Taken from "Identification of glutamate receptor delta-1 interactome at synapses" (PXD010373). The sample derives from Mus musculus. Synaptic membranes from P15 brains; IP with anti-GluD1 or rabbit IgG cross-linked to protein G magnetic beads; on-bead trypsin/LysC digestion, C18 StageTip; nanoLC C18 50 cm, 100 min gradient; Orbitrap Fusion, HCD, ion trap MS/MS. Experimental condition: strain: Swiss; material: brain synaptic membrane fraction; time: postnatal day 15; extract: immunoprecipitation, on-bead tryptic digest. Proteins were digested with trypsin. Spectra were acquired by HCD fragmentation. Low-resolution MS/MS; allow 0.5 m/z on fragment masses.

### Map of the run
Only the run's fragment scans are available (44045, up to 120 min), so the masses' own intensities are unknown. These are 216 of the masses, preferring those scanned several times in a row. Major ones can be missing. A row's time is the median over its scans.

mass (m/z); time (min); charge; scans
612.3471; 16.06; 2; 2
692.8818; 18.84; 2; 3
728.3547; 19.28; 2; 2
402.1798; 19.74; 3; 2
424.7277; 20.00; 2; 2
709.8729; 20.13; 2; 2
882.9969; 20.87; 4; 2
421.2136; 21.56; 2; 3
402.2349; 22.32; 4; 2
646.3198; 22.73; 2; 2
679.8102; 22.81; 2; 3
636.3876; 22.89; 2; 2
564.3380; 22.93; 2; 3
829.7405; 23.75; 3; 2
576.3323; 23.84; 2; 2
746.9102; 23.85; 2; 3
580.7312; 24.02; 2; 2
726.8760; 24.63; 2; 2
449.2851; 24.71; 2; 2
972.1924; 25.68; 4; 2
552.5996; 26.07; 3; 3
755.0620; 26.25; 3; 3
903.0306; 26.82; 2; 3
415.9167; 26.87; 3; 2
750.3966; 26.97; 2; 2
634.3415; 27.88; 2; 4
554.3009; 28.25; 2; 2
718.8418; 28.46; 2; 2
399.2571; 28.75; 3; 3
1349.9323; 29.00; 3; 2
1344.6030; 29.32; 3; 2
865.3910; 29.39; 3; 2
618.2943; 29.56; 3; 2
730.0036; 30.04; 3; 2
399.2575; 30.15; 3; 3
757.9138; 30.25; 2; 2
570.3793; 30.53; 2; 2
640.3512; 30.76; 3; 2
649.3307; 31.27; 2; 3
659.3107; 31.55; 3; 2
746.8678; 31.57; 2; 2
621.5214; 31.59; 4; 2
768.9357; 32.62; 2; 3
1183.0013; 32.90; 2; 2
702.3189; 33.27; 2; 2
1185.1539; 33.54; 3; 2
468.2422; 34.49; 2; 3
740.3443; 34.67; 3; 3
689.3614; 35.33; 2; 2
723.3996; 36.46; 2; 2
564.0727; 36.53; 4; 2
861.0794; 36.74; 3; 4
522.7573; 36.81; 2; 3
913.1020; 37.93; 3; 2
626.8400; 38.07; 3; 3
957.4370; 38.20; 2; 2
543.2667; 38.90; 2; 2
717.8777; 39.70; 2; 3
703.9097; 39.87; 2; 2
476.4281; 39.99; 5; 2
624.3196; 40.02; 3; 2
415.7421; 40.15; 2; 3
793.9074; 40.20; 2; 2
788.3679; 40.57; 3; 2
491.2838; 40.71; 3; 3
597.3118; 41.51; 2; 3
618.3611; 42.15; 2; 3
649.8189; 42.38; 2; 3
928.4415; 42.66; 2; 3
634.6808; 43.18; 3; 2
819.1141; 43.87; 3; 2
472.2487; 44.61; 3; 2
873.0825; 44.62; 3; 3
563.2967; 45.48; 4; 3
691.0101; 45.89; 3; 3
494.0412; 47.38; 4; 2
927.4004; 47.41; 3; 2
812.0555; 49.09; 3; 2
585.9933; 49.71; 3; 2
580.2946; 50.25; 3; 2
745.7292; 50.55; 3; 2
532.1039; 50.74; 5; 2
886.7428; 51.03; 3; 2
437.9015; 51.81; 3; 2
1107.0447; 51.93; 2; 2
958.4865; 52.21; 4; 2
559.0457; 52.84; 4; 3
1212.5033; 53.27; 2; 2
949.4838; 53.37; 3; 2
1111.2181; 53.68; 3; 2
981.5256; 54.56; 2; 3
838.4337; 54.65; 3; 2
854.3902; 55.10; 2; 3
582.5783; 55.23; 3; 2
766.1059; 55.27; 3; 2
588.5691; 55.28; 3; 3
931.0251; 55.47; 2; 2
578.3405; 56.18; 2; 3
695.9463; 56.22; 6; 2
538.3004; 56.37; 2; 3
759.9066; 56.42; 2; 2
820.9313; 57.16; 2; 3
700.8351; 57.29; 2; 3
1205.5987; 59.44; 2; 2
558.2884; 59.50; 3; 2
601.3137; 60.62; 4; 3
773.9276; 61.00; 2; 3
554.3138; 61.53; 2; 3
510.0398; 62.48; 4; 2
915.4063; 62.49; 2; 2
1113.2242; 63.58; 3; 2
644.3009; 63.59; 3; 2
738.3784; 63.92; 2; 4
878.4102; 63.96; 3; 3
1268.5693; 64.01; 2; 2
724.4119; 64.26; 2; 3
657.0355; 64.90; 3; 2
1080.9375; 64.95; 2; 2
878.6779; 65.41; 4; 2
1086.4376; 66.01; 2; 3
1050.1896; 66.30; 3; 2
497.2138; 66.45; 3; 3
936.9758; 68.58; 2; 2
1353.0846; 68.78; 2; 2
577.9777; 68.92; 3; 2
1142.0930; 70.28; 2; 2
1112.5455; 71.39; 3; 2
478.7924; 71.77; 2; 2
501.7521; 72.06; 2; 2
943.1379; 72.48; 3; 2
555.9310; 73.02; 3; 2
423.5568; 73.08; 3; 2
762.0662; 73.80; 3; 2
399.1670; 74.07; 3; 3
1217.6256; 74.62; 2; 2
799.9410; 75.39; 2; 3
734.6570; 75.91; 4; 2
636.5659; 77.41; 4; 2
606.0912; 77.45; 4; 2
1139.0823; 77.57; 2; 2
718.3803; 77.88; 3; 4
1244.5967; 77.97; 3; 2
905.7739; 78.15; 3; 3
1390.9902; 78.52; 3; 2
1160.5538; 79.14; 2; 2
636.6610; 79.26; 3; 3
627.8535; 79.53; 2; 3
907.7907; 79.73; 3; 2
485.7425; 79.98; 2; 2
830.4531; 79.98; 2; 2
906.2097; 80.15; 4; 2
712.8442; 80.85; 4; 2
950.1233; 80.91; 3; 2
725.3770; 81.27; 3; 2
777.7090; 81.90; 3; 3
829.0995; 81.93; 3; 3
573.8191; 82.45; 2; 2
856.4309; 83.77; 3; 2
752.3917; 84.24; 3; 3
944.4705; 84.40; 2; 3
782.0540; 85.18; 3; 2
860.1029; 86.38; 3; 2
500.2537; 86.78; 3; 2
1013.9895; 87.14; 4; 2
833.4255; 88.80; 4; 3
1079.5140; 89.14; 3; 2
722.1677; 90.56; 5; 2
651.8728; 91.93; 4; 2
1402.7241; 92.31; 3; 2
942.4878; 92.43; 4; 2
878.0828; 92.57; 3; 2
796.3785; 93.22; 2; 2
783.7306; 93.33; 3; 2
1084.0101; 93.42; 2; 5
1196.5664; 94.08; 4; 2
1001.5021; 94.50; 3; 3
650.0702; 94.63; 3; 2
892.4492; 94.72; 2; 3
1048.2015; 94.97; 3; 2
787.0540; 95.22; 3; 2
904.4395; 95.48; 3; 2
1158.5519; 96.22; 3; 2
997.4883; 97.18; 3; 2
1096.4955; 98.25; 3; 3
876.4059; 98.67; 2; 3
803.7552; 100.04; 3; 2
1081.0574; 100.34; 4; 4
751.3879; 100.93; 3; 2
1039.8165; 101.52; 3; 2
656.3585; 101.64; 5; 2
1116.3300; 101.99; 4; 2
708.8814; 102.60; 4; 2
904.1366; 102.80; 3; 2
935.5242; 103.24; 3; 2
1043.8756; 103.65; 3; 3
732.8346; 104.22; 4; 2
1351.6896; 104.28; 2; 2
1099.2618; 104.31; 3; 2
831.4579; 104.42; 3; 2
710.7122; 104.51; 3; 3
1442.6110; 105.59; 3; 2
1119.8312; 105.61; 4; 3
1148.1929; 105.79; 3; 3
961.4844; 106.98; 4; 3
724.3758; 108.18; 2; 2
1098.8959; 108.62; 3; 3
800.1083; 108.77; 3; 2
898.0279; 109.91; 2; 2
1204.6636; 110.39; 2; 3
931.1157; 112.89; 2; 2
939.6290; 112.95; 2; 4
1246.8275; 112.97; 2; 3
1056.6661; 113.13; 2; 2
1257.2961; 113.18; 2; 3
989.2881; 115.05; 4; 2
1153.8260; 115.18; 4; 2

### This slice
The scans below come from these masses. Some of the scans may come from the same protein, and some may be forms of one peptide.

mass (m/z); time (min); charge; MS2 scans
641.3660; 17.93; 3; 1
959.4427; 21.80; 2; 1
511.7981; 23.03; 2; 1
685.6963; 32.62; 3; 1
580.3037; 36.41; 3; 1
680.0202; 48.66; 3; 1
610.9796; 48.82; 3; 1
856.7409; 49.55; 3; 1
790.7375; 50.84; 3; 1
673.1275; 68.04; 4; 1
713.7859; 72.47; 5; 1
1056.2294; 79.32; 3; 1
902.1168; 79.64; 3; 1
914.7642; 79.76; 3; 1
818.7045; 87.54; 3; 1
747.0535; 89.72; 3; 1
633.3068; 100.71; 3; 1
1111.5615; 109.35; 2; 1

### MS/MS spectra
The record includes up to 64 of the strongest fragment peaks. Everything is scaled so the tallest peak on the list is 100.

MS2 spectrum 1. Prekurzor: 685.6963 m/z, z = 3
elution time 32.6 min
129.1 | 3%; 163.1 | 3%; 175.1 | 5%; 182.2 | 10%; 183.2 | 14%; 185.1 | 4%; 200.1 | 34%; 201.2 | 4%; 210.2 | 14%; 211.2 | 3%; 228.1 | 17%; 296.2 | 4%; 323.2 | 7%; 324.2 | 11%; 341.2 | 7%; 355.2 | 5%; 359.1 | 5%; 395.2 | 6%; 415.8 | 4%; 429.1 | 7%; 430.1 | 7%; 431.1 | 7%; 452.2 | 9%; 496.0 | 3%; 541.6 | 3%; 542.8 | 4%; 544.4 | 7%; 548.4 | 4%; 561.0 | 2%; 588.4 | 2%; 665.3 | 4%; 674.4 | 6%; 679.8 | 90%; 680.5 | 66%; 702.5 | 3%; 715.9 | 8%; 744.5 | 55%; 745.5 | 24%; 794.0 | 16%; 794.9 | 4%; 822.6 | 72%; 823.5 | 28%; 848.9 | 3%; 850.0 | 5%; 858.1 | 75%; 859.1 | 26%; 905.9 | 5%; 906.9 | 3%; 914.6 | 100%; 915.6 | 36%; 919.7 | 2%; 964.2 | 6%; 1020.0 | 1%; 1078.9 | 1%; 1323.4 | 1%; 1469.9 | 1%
Labelled peaks:
175.1,y1
200.1,a2
210.2,b2-18
228.1,b2
323.2,b3-18
324.2,b3-17
341.2,b3
395.2,b4-17
415.8,y6^2
452.2,b5-17
544.4,y8^2
665.3,y10^2
679.8,prec-18^3
715.9,y11^2
744.5,y12^2
794.0,y13^2
822.6,y14^2
848.9,y15-18^2
858.1,y15^2
914.6,y16^2
964.2,y17^2
Candidate peptides:
* QVIAGVGTLEQEHAQYRR	99%
Source protein: Ras GTPase-activating protein 3 (Rasa3, Q60790)

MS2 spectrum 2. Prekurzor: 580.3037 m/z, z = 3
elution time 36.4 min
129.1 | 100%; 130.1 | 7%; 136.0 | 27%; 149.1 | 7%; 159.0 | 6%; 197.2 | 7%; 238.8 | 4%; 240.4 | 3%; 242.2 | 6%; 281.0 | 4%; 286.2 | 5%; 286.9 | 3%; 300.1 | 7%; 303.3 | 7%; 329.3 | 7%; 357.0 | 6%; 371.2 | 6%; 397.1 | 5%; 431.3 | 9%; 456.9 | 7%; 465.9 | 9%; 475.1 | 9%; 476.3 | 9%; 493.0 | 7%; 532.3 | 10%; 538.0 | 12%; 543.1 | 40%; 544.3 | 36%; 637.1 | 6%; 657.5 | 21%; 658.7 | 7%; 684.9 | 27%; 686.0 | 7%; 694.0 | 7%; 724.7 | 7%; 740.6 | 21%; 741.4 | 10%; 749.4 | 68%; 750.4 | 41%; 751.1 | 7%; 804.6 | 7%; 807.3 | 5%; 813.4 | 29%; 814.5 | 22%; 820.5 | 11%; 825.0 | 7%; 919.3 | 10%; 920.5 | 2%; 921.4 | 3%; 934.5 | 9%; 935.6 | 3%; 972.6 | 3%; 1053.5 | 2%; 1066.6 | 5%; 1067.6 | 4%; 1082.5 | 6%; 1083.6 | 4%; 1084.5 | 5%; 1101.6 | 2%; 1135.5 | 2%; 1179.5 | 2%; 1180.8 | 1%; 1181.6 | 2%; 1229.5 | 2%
Labelled peaks:
129.1,y1-18
136.0,Y immonium
242.2,b2
286.2,y2-17
303.3,y2
329.3,y5^2
371.2,b3
431.3,y3
543.1,y13^3
544.3,y4
657.5,y5
684.9,y11^2
740.6,y12-18^2
749.4,y12^2
813.4,y13^2
820.5,y6
919.3,b8
934.5,y7
935.6,y7 isotope
1082.5,b9
1083.6,b9 isotope
Candidate peptides:
* IKEGMDMNYIIQRK	99%
Source protein: SAP30-binding protein (Sap30bp, Q02614)

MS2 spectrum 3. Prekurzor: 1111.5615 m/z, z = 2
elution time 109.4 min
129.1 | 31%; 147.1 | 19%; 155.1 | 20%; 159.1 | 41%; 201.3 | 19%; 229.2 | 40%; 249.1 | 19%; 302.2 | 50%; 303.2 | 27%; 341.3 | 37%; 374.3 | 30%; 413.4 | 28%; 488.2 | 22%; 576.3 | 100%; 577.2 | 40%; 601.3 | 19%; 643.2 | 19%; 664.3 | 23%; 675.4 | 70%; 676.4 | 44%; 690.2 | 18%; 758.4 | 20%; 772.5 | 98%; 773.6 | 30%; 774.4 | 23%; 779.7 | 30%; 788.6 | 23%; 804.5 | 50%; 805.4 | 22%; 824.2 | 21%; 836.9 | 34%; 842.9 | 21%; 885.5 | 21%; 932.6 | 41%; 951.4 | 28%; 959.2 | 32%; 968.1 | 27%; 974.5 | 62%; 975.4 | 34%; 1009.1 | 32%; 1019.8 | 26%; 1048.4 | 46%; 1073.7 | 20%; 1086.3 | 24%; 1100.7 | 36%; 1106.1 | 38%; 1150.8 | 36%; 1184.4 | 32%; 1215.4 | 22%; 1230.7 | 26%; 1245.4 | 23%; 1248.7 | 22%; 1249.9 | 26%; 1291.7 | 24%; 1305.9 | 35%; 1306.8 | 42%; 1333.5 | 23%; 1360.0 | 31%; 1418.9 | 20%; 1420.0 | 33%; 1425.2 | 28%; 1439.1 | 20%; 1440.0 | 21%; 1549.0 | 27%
Labelled peaks:
129.1,y1-18
147.1,y1
159.1,W immonium
374.3,y3
576.3,b4
577.2,b4 isotope
675.4,b5 or y5
772.5,y6
773.6,y6 isotope
804.5,b6
805.4,b6 isotope
824.2,y14^2
885.5,y7
974.5,b8
975.4,b8 isotope
1048.4,y8
1073.7,b9
1230.7,y10-18
1248.7,y10
1305.9,y11
1418.9,y12
Candidate peptides:
* (-17.03)-QYWDVELGVTYIPWDKVK	99%
Source protein: SR-related and CTD-associated factor 4 (Scaf4, Q7TSH6)

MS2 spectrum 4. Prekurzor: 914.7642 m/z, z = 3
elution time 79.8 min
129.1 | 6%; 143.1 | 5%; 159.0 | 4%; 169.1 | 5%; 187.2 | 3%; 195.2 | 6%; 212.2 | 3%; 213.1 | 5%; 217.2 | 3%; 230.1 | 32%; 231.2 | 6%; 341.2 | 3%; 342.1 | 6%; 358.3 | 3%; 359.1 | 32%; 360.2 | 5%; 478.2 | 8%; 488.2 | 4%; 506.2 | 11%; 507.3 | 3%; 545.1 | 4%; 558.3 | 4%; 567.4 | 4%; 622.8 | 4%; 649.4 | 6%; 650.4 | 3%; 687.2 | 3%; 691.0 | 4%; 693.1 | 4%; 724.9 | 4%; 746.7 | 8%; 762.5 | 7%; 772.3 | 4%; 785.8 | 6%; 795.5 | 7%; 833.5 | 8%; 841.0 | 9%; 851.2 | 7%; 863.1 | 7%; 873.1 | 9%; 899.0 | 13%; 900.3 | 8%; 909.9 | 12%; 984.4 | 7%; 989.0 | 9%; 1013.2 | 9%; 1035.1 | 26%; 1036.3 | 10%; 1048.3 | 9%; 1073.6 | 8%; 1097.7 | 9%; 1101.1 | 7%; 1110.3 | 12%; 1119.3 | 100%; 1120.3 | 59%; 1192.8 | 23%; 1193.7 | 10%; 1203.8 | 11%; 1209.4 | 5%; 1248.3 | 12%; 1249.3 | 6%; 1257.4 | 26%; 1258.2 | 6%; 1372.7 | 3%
Labelled peaks:
212.2,b2-18
213.1,b2-17
230.1,b2
341.2,b3-18
342.1,b3-17
358.3,y3-18
359.1,b3
360.2,b3 isotope
478.2,a4
488.2,b4-18
506.2,b4
507.3,b4 isotope
649.4,y6
650.4,y6 isotope
762.5,y7
833.5,y8
851.2,y17^2
899.0,b18^2
1035.1,y21^2
1110.3,y23-18^2
1119.3,y23^2
1192.8,y24^2
1203.8,y12
1248.3,y25-18^2
1257.4,y25^2
Candidate peptides:
* TQEFPAPAAETGAETSVALALGTDTQK with a calcium ion in place of two protons (+37.947 Da) (unlocalised)	40%
Source protein: TBC1 domain family member 10B (Tbc1d10b, Q8BHL3), if the peptide is right

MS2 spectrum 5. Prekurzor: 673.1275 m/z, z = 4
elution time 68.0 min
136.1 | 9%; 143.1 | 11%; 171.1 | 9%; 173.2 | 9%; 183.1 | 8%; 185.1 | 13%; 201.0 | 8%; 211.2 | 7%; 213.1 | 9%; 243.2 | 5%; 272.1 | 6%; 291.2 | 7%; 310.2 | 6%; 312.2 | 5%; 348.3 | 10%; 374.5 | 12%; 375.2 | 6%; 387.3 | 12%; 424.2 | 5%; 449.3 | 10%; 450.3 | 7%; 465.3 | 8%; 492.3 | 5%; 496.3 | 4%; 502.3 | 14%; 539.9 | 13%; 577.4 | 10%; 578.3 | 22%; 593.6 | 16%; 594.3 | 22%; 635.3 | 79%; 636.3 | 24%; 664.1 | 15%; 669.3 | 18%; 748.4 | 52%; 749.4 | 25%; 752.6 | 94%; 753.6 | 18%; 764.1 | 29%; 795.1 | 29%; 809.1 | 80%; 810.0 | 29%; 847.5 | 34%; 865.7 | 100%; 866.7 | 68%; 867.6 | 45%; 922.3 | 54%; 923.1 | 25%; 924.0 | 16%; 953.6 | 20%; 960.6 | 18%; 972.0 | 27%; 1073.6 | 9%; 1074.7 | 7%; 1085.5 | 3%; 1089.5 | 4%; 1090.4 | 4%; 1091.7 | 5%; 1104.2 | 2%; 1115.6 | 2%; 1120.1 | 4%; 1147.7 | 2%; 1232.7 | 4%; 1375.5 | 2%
Labelled peaks:
291.2,y3
348.3,y4
375.2,y8^2
424.2,y9^2
449.3,y5
502.3,b13^3
539.9,b14^3
577.4,b15^3
578.3,y6
635.3,y7
636.3,y7 isotope
748.4,y8
749.4,y8 isotope
752.6,b13^2
809.1,b14^2
847.5,y9
865.7,b15^2
922.3,b16^2
960.6,y10
972.0,b17^2
1073.6,y11
1074.7,y11 isotope
Candidate peptides:
* LKEQLVQAVHDNQILIVIGETGSGK	98%
Source protein: ATP-dependent RNA helicase DHX8 (Dhx8, A2A4P0)

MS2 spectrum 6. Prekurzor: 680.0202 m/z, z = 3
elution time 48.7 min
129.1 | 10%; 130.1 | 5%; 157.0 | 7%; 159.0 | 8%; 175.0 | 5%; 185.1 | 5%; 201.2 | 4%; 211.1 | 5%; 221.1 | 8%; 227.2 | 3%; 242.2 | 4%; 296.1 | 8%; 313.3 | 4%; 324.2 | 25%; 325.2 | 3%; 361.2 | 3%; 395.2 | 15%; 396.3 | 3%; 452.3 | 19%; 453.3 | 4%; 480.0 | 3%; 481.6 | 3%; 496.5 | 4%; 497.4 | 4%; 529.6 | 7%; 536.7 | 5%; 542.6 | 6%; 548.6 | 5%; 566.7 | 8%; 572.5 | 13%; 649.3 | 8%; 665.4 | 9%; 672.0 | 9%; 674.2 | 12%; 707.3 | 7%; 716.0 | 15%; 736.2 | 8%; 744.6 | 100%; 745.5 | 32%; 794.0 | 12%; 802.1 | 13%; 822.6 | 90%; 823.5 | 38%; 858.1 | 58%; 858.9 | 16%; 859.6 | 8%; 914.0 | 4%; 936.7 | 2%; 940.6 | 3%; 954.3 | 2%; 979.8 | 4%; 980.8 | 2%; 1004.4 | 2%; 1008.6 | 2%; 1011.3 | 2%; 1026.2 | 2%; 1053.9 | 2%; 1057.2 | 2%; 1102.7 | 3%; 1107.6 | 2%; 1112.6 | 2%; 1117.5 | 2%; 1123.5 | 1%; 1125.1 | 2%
Compared with scan 1, the neutral mass is about 17.03 Da lighter. The peaks in common include scan 1's y1, y10^2, y11^2, y12^2, y13^2 and y15^2. Shifted by that mass: that scan's b2 to 211.1, b3 to 324.2.
Labelled peaks:
175.0,y1
211.1,b2
296.1,a3
313.3,y2-18
324.2,b3
395.2,b4
396.3,b4 isotope
452.3,b5
453.3,b5 isotope
572.5,y15^3
665.4,y10^2
674.2,prec-18^3
716.0,y11^2
744.6,y12^2
794.0,y13^2
822.6,y14^2 or b9
858.1,y15^2
Candidate peptides:
* (-17.03)-QVIAGVGTLEQEHAQYRR	99%
Source protein: Ras GTPase-activating protein 3 (Rasa3, Q60790)

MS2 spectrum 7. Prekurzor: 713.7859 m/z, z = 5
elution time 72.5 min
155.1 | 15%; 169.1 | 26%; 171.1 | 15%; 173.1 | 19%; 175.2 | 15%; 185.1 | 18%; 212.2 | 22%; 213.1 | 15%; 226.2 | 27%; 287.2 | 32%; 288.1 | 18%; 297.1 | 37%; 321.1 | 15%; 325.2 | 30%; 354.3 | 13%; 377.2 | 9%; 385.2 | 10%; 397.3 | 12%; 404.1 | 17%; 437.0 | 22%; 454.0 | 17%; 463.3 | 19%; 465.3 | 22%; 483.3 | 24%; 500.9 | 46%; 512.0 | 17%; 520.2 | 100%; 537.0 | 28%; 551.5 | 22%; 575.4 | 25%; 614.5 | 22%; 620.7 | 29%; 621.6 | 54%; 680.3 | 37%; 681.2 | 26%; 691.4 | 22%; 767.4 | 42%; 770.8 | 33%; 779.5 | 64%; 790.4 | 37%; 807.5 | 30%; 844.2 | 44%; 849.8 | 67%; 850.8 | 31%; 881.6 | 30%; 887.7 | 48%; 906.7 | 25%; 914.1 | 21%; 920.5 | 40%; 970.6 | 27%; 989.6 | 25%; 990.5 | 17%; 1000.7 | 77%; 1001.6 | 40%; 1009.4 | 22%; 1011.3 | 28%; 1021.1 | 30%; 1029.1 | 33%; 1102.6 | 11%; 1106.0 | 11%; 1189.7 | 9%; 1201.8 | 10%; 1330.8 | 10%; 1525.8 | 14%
Labelled peaks:
175.2,y1
212.2,b3-18
287.2,b4
465.3,b6-18
483.3,b6
500.9,y9^2
551.5,y10^2
779.5,y15^2 or a10
790.4,y7
807.5,b10
849.8,y25^3
906.7,b11
920.5,y27^3
1000.7,y9
1001.6,y9 isotope
Candidate peptides:
* ASAGPVPGAVVIAEGLHPSLPSPTGNSTPLGTSKEIR	90%
Source protein: TBC1 domain family member 10B (Tbc1d10b, Q8BHL3)

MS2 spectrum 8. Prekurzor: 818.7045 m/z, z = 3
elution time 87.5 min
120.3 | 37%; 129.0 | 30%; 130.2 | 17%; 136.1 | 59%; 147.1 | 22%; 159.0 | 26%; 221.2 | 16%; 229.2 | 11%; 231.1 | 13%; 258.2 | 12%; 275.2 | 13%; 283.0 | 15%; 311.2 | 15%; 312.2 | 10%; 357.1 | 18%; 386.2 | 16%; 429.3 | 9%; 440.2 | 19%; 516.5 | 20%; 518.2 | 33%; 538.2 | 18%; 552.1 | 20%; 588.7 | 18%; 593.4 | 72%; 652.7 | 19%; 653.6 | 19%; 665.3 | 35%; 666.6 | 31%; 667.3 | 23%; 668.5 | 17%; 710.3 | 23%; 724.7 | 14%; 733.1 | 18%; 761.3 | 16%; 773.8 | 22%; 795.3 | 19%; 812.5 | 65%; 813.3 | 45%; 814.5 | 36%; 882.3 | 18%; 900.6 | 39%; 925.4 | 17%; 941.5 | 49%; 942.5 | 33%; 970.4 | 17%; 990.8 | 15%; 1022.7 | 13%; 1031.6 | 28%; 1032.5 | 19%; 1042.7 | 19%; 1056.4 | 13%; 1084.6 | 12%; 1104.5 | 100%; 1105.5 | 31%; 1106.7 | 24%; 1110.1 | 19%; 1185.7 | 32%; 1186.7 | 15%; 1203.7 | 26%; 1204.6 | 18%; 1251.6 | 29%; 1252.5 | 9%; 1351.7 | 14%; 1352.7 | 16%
Labelled peaks:
120.3,F immonium
129.0,y1-18
136.1,Y immonium
147.1,y1
159.0,b2
258.2,y2-17
275.2,y2
386.2,y3-18
516.5,b9^2
518.2,y4
552.1,b10^2
593.4,b11-18^2
665.3,y5
812.5,y6
900.6,b8
941.5,y7
942.5,y7 isotope
1022.7,y16-18^2
1031.6,y16^2 or b9
1104.5,y8
1105.5,y8 isotope
1203.7,b11
1204.6,b11 isotope
1251.6,y9
1252.5,y9 isotope
1352.7,y10
Candidate peptides:
* SASFKESYMATFYEFFNEQK	99%
Source protein: Ras GTPase-activating protein 3 (Rasa3, Q60790)

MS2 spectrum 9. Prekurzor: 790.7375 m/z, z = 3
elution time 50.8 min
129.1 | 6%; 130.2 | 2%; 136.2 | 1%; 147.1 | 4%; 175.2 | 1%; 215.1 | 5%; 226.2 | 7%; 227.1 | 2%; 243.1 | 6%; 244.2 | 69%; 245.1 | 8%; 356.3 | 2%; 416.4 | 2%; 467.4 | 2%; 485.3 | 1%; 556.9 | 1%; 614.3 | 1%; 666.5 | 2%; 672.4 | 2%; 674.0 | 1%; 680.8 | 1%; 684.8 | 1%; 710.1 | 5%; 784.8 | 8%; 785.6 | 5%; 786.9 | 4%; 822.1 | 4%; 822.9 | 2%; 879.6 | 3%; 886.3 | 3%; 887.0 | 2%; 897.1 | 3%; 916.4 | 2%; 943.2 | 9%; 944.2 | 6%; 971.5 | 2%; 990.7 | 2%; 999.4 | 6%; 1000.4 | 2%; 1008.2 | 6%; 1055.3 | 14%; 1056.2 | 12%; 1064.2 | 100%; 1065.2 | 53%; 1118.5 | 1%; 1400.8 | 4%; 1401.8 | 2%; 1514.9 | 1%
Labelled peaks:
129.1,y1-18
147.1,y1
215.1,a2
243.1,b2
244.2,y2
485.3,b4
784.8,prec-18^3
879.6,y16^2
1008.2,y18^2
1055.3,b19-18^2
1064.2,b19^2
Candidate peptides:
* ELLEQNPGKFEELERAAGDPK	90%
Source protein: TBC1 domain family member 10B (Tbc1d10b, Q8BHL3)

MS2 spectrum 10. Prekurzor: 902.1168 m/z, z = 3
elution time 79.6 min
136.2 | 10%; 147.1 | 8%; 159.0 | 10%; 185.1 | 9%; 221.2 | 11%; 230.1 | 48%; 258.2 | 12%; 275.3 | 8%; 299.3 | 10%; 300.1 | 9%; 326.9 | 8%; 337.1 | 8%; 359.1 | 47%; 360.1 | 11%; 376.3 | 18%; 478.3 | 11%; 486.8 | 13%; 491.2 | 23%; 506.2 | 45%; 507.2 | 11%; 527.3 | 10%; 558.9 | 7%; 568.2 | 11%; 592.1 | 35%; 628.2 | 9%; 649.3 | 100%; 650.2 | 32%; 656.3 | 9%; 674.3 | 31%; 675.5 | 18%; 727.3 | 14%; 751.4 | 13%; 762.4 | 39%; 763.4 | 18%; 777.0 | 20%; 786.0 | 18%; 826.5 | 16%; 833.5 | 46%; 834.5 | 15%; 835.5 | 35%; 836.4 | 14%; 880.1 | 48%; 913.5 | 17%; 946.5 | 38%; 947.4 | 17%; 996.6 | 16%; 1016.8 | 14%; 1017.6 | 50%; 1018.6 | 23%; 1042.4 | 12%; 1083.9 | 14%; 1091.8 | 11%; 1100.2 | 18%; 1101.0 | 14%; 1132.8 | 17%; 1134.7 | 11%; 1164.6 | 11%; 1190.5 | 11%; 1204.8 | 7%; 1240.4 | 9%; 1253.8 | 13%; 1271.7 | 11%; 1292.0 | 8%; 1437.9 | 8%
Labelled peaks:
147.1,y1
230.1,b2
258.2,y2-17
275.3,y2
359.1,b3
360.1,b3 isotope
376.3,y3
491.2,y4
506.2,b4
507.2,b4 isotope
558.9,y11^2
592.1,y5
649.3,y6
650.2,y6 isotope
656.3,b6-18
674.3,b6
751.4,b15^2
762.4,y7
763.4,y7 isotope
786.0,b16-18^2
833.5,y8
834.5,y8 isotope
835.5,b17-18^2
880.1,b18^2
913.5,b9
946.5,y9
947.4,y9 isotope
1017.6,y10
1018.6,y10 isotope
1042.4,b10
1100.2,y23^2
1271.7,b13
Candidate peptides:
* TQEFPAPAAETGAETSVALALGTDTQK	99%
Source protein: TBC1 domain family member 10B (Tbc1d10b, Q8BHL3)

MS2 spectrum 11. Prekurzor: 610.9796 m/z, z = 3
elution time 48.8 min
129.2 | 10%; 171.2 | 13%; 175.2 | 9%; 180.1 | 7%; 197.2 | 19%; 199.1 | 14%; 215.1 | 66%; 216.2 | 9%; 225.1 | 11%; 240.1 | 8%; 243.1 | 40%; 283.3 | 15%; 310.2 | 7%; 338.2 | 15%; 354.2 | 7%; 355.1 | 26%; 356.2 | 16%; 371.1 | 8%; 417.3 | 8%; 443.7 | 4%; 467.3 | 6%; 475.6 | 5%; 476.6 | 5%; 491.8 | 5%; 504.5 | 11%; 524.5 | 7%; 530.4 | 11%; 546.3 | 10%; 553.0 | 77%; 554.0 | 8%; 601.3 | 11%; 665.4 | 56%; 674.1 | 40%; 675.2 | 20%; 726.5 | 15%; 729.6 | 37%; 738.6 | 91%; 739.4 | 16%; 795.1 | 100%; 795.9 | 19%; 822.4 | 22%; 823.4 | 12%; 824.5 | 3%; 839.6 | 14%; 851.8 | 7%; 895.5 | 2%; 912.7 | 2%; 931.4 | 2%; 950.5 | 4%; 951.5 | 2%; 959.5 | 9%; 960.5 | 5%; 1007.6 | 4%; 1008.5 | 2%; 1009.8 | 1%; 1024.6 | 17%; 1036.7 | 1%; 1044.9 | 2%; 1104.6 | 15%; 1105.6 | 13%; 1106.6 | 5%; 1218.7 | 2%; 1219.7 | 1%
Labelled peaks:
175.2,y1
215.1,a2
225.1,b2-18
243.1,b2
338.2,b3-18 or y5^2
417.3,y3
475.6,y7^2
504.5,y8^2
530.4,y13^3
546.3,y4
553.0,y9^2
674.1,y11^2
729.6,y12-18^2
738.6,y12^2
795.1,y13^2
822.4,y6
823.4,y6 isotope
851.8,y14^2
950.5,y7
951.5,y7 isotope
1007.6,y8
1008.5,y8 isotope
1104.6,y9
1218.7,y10
1219.7,y10 isotope
Candidate peptides:
* ELLEQNPGKFEELER	99%
Source protein: TBC1 domain family member 10B (Tbc1d10b, Q8BHL3)

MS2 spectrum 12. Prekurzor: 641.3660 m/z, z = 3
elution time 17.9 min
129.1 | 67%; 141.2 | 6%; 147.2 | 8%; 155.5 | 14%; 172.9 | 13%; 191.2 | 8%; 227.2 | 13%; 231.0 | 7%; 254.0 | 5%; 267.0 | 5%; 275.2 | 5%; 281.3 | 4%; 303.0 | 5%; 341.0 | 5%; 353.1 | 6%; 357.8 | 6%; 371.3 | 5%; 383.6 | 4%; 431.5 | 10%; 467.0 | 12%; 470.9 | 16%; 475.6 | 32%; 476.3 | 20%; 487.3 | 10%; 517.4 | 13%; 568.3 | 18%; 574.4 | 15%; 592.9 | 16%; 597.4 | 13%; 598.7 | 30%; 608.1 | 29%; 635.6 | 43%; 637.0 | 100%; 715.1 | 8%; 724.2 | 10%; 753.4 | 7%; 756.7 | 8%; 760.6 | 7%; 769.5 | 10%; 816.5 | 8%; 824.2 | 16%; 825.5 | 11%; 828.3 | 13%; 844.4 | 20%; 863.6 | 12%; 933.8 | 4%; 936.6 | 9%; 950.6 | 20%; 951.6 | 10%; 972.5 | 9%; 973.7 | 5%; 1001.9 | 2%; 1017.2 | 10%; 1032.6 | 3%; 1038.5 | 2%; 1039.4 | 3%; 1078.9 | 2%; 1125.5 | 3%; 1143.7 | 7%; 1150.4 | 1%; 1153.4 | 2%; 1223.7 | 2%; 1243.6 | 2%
Labelled peaks:
129.1,y1-18
147.2,y1
275.2,y2
467.0,y9-18^2
475.6,y9^2 or y4
592.9,b17^3
635.6,prec-18^3
724.2,b14^2
824.2,y15-18^2 or b16^2
844.4,b8
950.6,y9
951.6,y9 isotope
972.5,b9
973.7,b9 isotope
Candidate peptides:
* AVSREDSVKPGAHLTVKK	30%
Source protein: Heterogeneous nuclear ribonucleoprotein A3 (Hnrnpa3, Q8BG05), if the peptide is right

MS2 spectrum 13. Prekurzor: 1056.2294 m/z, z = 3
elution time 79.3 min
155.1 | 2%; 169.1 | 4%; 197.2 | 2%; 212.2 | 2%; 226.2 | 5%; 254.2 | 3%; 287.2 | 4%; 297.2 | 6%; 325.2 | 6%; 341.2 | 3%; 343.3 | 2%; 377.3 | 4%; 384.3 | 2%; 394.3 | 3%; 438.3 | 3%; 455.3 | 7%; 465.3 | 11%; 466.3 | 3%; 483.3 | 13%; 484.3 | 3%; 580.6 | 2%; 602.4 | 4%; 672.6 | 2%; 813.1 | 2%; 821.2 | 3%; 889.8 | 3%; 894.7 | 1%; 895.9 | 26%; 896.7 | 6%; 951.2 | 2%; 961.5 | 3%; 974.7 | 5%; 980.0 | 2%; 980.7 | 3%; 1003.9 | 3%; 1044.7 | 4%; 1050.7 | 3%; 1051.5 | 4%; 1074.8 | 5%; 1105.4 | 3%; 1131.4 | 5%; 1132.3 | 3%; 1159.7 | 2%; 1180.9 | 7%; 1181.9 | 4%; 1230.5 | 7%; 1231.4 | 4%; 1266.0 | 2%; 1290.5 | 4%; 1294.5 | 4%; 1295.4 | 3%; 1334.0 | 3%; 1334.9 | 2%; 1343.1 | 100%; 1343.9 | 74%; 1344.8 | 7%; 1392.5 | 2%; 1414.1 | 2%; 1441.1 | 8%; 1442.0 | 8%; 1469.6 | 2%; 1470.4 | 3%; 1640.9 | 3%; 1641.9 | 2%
Against scan 7, this peptide measures about 398.23 Da lighter. The peaks in common include that scan's b4 and b6. Moved by the same mass: that scan's y9 to 602.4 (y6 here).
Labelled peaks:
287.2,b4
384.3,b5
455.3,a6
465.3,b6-18
466.3,b6-18 isotope
483.3,b6
484.3,b6 isotope
602.4,y6
821.2,y17^2
895.9,y28^3
961.5,y10
974.7,y20^2
1074.8,y22^2
1131.4,y23^2
1159.7,y12
1230.5,y25^2
1266.0,y26^2
1294.5,y27^2
1343.1,y28^2
1392.5,y29^2
1441.1,y30^2
1469.6,y31^2
1640.9,y17
1641.9,y17 isotope
Candidate peptides:
* ASAGPVPGAVVIAEGLHPSLPSPTGNSTPLGTSK	99%
Source protein: TBC1 domain family member 10B (Tbc1d10b, Q8BHL3)

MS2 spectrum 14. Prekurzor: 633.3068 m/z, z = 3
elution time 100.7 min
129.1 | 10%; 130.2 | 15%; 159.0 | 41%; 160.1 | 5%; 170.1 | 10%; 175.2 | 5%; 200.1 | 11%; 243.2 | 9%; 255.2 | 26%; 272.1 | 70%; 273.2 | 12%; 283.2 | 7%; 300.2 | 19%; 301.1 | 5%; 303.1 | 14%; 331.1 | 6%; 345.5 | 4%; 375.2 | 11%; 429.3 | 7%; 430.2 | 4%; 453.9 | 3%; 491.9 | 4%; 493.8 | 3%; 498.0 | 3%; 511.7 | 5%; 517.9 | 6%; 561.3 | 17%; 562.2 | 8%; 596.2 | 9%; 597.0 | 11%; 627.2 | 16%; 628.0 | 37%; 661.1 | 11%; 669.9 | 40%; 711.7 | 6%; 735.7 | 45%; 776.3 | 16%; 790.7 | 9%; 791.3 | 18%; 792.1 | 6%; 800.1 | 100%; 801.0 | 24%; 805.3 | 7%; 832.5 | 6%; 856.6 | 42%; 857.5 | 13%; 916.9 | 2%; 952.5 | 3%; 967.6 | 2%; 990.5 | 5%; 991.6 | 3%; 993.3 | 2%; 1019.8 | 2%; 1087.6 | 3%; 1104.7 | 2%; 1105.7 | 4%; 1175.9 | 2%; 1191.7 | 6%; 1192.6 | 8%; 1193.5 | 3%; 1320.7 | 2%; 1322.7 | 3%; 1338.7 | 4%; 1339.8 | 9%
Labelled peaks:
159.0,W immonium
175.2,y1
272.1,a2
300.2,b2
331.1,y7^3
375.2,y3
429.3,b3
561.3,y4
562.2,y4 isotope
596.2,y9^2 or b9-18^2
669.9,y10^2
735.7,y11^2
776.3,b6-18
791.3,y12-17^2 or y12-18^2
800.1,y12^2
856.6,y13^2
990.5,y7
991.6,y7 isotope
1104.7,y8
1191.7,y9
1338.7,y10
Candidate peptides:
* WLEMFSNWDKWLSR	99%
Source protein: TBC1 domain family member 10B (Tbc1d10b, Q8BHL3)

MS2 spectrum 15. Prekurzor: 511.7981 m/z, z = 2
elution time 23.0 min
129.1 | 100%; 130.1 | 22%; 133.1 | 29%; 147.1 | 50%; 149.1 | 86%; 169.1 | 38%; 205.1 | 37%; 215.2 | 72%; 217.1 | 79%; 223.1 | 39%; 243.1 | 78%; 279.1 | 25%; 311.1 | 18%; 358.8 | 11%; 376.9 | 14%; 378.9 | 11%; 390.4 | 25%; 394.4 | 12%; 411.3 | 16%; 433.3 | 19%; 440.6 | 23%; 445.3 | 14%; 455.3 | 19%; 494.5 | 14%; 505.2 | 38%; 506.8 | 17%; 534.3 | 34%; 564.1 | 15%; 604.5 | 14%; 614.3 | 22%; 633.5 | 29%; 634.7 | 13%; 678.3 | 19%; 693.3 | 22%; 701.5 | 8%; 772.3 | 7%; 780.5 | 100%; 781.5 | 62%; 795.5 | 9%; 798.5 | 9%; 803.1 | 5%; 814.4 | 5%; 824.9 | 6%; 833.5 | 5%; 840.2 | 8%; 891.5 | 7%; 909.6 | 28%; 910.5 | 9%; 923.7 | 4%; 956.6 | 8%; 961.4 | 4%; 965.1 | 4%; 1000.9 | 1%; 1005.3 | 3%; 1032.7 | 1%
Labelled peaks:
129.1,y1-18
147.1,y1
215.2,a2
217.1,y4^2
243.1,b2
390.4,b3
433.3,y4
455.3,y8^2
534.3,y5
633.5,y6
780.5,y7
781.5,y7 isotope
891.5,y8-18
909.6,y8
910.5,y8 isotope
Candidate peptides:
* IEFVTGTKK	99%
Source protein: SAP30-binding protein (Sap30bp, Q02614)

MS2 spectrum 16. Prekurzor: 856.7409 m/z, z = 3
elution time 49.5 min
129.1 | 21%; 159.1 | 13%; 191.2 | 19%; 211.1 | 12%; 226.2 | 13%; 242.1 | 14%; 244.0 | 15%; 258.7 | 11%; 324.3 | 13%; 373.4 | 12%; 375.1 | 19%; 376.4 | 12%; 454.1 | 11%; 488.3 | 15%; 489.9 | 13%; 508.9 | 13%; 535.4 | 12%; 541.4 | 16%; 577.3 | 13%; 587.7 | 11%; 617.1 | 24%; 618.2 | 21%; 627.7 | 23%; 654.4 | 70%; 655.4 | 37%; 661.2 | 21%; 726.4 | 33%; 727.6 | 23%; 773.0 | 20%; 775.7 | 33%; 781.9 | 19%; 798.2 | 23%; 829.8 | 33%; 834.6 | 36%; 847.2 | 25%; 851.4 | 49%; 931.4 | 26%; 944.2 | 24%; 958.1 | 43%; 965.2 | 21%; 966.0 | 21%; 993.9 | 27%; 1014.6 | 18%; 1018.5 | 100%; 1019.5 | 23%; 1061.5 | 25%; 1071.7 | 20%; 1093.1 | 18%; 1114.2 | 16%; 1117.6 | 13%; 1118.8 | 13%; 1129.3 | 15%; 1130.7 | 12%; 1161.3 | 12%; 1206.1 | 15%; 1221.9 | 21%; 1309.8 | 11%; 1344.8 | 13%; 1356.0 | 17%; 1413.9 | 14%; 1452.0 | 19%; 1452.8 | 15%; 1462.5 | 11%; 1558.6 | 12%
Labelled peaks:
242.1,a2
375.1,y3
376.4,b7^2
488.3,y4
617.1,y11^2
654.4,b6
655.4,b6 isotope
726.4,b13^2
775.7,b14^2
931.4,y8
958.1,y17^2
993.9,y18^2
1018.5,y9
1019.5,y9 isotope
1117.6,y10
1462.5,y13
Candidate peptides:
* LRALEAPPEEDDDVSANEELAER	99%
Source protein: U2 small nuclear ribonucleoprotein auxiliary factor 35 kDa subunit-related protein 2-like (Zrsr2-ps1, Q64707)

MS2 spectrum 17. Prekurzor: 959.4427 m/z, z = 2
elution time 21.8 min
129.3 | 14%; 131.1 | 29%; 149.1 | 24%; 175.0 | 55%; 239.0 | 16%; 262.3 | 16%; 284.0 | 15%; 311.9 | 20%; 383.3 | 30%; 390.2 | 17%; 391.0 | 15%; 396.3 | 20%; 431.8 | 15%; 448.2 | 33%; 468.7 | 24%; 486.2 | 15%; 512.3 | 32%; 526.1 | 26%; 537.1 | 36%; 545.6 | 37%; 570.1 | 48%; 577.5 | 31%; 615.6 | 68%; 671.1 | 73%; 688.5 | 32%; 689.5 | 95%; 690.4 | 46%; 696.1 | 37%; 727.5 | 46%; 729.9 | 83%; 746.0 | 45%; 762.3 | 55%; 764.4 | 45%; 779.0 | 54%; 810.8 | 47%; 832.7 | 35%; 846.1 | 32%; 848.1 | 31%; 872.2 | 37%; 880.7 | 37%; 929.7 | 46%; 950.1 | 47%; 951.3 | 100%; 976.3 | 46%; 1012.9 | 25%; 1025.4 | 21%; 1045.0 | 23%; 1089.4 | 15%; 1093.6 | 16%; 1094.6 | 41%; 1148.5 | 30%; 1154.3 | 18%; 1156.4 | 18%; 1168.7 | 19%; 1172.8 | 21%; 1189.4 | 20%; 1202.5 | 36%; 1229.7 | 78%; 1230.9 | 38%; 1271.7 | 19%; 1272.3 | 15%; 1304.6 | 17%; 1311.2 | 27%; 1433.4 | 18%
Labelled peaks:
131.1,a2
175.0,y1
262.3,y2
390.2,y3
615.6,y11^2
671.1,b7-18
729.9,y13^2
746.0,b8
762.3,y6
880.7,y16^2
950.1,prec-18^2
976.3,y8
1156.4,b12
1172.8,y10
1229.7,y11
1230.9,y11 isotope
1271.7,b13
Candidate peptides:
* SAGEDNDGPVLTDEQKSR	99%
Source protein: ADP-ribosylation factor-like protein 6-interacting protein 4 (Arl6ip4, Q9JM93)

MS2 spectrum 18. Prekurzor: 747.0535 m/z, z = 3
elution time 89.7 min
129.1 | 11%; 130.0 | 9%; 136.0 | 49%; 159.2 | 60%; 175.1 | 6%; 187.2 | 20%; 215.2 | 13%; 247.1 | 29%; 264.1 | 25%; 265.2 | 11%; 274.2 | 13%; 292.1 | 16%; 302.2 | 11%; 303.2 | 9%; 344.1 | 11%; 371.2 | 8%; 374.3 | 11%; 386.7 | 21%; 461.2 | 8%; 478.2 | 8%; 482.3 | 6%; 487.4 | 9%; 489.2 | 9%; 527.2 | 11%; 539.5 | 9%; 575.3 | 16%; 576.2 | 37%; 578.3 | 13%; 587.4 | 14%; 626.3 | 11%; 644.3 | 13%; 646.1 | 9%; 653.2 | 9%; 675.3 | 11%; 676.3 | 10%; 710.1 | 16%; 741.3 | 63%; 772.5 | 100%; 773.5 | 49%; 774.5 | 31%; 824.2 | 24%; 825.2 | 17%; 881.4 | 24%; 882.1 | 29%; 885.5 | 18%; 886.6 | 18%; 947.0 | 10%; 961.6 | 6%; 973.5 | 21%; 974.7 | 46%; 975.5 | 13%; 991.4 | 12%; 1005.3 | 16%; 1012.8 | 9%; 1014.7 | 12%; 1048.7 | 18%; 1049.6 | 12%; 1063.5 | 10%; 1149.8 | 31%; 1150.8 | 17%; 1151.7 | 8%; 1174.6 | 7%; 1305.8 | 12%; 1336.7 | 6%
Compared with scan 3, this peptide measures about 17.03 Da heavier. Recurring here: scan 3's y3, y6, y7, y8, y11 and y14^2. Shifted by that mass: that scan's b8 to 991.4.
Labelled peaks:
129.1,y1-18
136.0,Y immonium
159.2,W immonium
264.1,a2
274.2,b2-18
292.1,b2
374.3,y3
386.7,y6^2
461.2,b3-17
478.2,b3
489.2,y4
575.3,b4-18 or y9^2
576.2,b4-17
587.4,b10-18^2
653.2,y11^2
675.3,y5
710.1,y12^2
741.3,prec-18^3
772.5,y6
773.5,y6 isotope
824.2,y14^2
881.4,y15^2
885.5,y7
973.5,b8-18
974.7,y16^2
991.4,b8
1048.7,y8
1049.6,y8 isotope
1149.8,y9
1150.8,y9 isotope
1174.6,b10-17
1305.8,y11
1336.7,b11-18
Candidate peptides:
* QYWDVELGVTYIPWDKVK	99%
Source protein: SR-related and CTD-associated factor 4 (Scaf4, Q7TSH6)

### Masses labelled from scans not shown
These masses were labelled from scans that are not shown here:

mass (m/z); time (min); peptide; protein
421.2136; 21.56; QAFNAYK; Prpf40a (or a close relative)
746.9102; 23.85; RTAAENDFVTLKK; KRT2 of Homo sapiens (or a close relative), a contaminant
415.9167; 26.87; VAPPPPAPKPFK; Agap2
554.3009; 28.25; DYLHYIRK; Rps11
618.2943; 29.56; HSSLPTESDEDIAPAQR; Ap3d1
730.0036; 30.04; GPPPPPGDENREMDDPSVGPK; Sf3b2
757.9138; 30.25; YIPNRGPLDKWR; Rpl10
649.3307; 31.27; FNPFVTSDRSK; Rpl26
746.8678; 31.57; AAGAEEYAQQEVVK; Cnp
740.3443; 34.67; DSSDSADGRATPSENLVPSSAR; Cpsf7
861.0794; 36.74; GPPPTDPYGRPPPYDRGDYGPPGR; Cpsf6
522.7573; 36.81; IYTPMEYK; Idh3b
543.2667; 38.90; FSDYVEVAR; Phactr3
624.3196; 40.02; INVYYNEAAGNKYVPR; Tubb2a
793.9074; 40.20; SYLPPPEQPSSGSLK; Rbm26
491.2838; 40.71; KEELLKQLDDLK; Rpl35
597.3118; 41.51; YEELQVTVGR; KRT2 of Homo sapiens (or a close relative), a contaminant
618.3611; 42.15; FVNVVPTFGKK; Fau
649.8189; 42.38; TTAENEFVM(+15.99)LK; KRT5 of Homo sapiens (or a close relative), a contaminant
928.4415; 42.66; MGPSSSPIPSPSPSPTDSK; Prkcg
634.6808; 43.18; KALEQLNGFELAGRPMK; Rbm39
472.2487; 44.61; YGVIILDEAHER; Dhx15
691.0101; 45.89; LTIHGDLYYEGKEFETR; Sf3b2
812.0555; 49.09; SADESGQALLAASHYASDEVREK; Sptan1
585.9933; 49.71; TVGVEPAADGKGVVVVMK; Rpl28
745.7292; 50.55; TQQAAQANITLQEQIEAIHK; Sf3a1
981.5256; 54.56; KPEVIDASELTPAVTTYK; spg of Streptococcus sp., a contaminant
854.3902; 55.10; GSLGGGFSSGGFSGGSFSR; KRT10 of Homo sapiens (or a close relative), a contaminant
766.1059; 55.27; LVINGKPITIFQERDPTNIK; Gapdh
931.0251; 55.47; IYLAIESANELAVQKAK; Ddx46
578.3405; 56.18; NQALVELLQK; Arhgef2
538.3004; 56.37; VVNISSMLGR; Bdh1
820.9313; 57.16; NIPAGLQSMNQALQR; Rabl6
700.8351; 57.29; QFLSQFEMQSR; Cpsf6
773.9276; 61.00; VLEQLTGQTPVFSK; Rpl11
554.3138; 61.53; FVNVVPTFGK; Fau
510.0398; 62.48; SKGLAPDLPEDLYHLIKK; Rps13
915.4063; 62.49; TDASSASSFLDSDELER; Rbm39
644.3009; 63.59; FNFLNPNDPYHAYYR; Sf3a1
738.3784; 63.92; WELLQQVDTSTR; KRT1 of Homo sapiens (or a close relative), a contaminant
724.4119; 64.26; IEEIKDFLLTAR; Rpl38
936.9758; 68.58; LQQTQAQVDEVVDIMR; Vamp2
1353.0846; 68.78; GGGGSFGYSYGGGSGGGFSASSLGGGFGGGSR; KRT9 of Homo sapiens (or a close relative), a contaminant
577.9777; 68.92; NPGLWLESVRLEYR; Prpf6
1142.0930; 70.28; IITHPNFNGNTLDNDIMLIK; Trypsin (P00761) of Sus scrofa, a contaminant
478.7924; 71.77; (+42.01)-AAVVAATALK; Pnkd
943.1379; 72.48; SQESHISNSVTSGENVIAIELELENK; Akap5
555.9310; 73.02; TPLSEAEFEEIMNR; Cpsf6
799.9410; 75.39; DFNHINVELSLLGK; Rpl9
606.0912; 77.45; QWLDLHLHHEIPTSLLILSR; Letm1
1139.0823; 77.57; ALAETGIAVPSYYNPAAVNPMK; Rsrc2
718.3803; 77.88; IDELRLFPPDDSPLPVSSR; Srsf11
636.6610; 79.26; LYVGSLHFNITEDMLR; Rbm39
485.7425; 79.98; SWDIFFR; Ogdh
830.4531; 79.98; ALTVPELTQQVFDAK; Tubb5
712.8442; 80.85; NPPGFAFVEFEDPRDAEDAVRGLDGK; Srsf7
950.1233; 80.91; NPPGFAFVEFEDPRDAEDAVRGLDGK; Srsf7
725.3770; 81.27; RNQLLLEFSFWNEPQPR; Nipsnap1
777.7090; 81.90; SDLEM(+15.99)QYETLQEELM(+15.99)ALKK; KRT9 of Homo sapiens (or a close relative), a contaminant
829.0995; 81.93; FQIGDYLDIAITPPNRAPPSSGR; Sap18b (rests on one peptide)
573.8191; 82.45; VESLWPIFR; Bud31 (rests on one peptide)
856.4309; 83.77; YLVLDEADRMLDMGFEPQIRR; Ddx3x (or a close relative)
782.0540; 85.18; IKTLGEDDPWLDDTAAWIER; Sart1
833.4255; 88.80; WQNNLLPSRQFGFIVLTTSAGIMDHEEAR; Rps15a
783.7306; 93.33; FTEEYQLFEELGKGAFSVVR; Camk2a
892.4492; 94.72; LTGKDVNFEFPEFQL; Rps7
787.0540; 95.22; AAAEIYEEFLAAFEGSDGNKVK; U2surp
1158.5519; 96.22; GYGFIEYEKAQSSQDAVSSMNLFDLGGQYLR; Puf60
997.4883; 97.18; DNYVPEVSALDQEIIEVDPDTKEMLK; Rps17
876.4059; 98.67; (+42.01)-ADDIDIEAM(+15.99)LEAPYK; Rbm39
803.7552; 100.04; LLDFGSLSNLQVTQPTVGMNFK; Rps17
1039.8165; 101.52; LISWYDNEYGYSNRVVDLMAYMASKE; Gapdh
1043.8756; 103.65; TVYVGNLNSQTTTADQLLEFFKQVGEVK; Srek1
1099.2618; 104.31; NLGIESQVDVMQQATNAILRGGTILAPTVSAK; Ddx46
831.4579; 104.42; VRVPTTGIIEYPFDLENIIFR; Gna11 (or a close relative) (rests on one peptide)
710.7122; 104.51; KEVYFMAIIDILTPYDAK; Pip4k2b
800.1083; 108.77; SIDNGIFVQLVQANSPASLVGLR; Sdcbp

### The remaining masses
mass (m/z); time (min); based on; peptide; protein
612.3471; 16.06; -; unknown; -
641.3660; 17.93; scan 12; AVSREDSVKPGAHLTVKK (only a guess); Hnrnpa3, if the peptide is right
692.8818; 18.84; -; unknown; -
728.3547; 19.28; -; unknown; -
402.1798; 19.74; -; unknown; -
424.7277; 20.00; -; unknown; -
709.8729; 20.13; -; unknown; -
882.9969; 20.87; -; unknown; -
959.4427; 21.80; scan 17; SAGEDNDGPVLTDEQKSR; Arl6ip4
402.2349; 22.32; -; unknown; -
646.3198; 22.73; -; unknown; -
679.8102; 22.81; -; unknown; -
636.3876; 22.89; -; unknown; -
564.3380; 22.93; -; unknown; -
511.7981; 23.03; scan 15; IEFVTGTKK; Sap30bp
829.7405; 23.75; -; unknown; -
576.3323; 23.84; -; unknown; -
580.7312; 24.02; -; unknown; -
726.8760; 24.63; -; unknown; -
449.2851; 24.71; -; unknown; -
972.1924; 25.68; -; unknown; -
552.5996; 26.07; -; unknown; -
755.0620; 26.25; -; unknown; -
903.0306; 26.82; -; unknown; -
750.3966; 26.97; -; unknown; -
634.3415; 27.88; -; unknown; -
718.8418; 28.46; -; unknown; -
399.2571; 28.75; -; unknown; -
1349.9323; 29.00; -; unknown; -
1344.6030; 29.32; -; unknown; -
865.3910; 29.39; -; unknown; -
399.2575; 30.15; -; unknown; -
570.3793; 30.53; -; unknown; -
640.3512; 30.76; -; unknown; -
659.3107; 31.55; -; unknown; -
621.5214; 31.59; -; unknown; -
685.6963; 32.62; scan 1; QVIAGVGTLEQEHAQYRR; Rasa3
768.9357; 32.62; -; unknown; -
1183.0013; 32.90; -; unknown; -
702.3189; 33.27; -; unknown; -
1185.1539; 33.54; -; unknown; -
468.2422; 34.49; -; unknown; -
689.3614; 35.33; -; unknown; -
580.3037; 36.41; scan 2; IKEGMDMNYIIQRK; Sap30bp
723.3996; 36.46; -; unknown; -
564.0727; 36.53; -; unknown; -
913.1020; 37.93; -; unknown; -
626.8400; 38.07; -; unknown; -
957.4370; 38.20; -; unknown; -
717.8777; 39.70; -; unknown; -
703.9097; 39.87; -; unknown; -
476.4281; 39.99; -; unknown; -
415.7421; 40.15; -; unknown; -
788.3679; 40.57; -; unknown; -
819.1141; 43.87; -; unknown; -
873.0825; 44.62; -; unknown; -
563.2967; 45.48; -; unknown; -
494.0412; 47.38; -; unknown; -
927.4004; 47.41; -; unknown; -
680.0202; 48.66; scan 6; (-17.03)-QVIAGVGTLEQEHAQYRR; Rasa3
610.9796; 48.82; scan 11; ELLEQNPGKFEELER; Tbc1d10b
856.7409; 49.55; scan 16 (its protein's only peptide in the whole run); LRALEAPPEEDDDVSANEELAER; Zrsr2-ps1 (rests on one peptide)
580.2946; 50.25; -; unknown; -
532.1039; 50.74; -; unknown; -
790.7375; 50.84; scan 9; ELLEQNPGKFEELERAAGDPK; Tbc1d10b
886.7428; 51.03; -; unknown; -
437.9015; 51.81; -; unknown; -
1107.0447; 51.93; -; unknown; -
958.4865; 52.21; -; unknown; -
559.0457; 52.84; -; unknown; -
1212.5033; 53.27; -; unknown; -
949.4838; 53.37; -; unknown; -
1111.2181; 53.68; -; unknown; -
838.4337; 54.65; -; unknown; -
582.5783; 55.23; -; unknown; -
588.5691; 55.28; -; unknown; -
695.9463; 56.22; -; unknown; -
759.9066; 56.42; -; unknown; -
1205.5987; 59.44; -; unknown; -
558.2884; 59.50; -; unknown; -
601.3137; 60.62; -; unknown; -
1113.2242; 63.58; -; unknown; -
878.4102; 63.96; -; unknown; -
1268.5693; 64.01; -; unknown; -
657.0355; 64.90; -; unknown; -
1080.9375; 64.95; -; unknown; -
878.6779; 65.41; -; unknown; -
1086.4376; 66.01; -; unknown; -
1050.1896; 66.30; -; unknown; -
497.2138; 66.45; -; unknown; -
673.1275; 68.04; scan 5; LKEQLVQAVHDNQILIVIGETGSGK; Dhx8
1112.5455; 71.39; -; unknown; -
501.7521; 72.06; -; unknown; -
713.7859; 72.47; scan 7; ASAGPVPGAVVIAEGLHPSLPSPTGNSTPLGTSKEIR; Tbc1d10b
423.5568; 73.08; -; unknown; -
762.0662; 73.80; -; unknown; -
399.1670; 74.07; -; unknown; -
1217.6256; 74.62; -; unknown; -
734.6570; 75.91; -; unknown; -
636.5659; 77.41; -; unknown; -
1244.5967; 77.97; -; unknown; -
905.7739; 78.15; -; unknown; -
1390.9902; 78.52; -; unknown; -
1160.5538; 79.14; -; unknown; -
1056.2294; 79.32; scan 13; ASAGPVPGAVVIAEGLHPSLPSPTGNSTPLGTSK; Tbc1d10b
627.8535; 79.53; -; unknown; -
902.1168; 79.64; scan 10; TQEFPAPAAETGAETSVALALGTDTQK; Tbc1d10b
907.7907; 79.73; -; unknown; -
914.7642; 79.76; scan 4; TQEFPAPAAETGAETSVALALGTDTQK with a calcium ion in place of two protons (+37.947 Da); the site is not settled (only a guess); Tbc1d10b, if the peptide is right
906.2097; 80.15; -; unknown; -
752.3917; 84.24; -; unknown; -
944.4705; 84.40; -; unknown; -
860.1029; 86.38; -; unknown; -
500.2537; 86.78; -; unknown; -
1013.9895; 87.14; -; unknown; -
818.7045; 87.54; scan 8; SASFKESYMATFYEFFNEQK; Rasa3
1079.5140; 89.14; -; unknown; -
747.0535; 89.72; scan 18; QYWDVELGVTYIPWDKVK; Scaf4
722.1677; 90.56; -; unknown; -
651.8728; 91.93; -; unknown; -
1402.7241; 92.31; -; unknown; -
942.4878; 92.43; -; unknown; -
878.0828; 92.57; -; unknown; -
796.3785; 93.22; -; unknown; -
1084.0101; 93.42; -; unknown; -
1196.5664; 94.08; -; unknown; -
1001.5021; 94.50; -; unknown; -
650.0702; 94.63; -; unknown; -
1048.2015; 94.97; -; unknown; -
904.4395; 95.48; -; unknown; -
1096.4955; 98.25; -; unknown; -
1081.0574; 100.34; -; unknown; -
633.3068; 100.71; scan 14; WLEMFSNWDKWLSR; Tbc1d10b
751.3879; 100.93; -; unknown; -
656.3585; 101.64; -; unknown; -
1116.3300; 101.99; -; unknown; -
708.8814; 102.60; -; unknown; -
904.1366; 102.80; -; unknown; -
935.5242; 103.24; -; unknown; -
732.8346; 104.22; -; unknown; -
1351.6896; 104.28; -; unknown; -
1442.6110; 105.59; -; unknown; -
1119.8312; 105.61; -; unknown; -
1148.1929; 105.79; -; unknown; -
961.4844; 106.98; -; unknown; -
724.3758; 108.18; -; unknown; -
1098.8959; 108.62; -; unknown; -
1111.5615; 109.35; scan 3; (-17.03)-QYWDVELGVTYIPWDKVK; Scaf4
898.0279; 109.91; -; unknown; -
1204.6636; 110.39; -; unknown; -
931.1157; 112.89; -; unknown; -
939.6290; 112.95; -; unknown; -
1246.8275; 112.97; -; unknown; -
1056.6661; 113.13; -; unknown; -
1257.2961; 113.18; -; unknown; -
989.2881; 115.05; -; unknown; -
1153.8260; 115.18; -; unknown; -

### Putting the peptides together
- Scans 1, 6 and 8: 2 peptides of Ras GTPase-activating protein 3 (Rasa3, Q60790). These scans cover residues 530-549 and 782-799 of its 834 residues.
- Scans 2 and 15: 2 peptides of SAP30-binding protein (Sap30bp, Q02614). These scans cover residues 143-156 and 221-229 of its 308 residues.
- Scans 7, 9, 10, 11, 13 and 14: 6 peptides of TBC1 domain family member 10B (Tbc1d10b, Q8BHL3). These scans cover residues 96-122, 321-334, 364-384 and 672-708 of its 798 residues. Scan 4 may belong here too.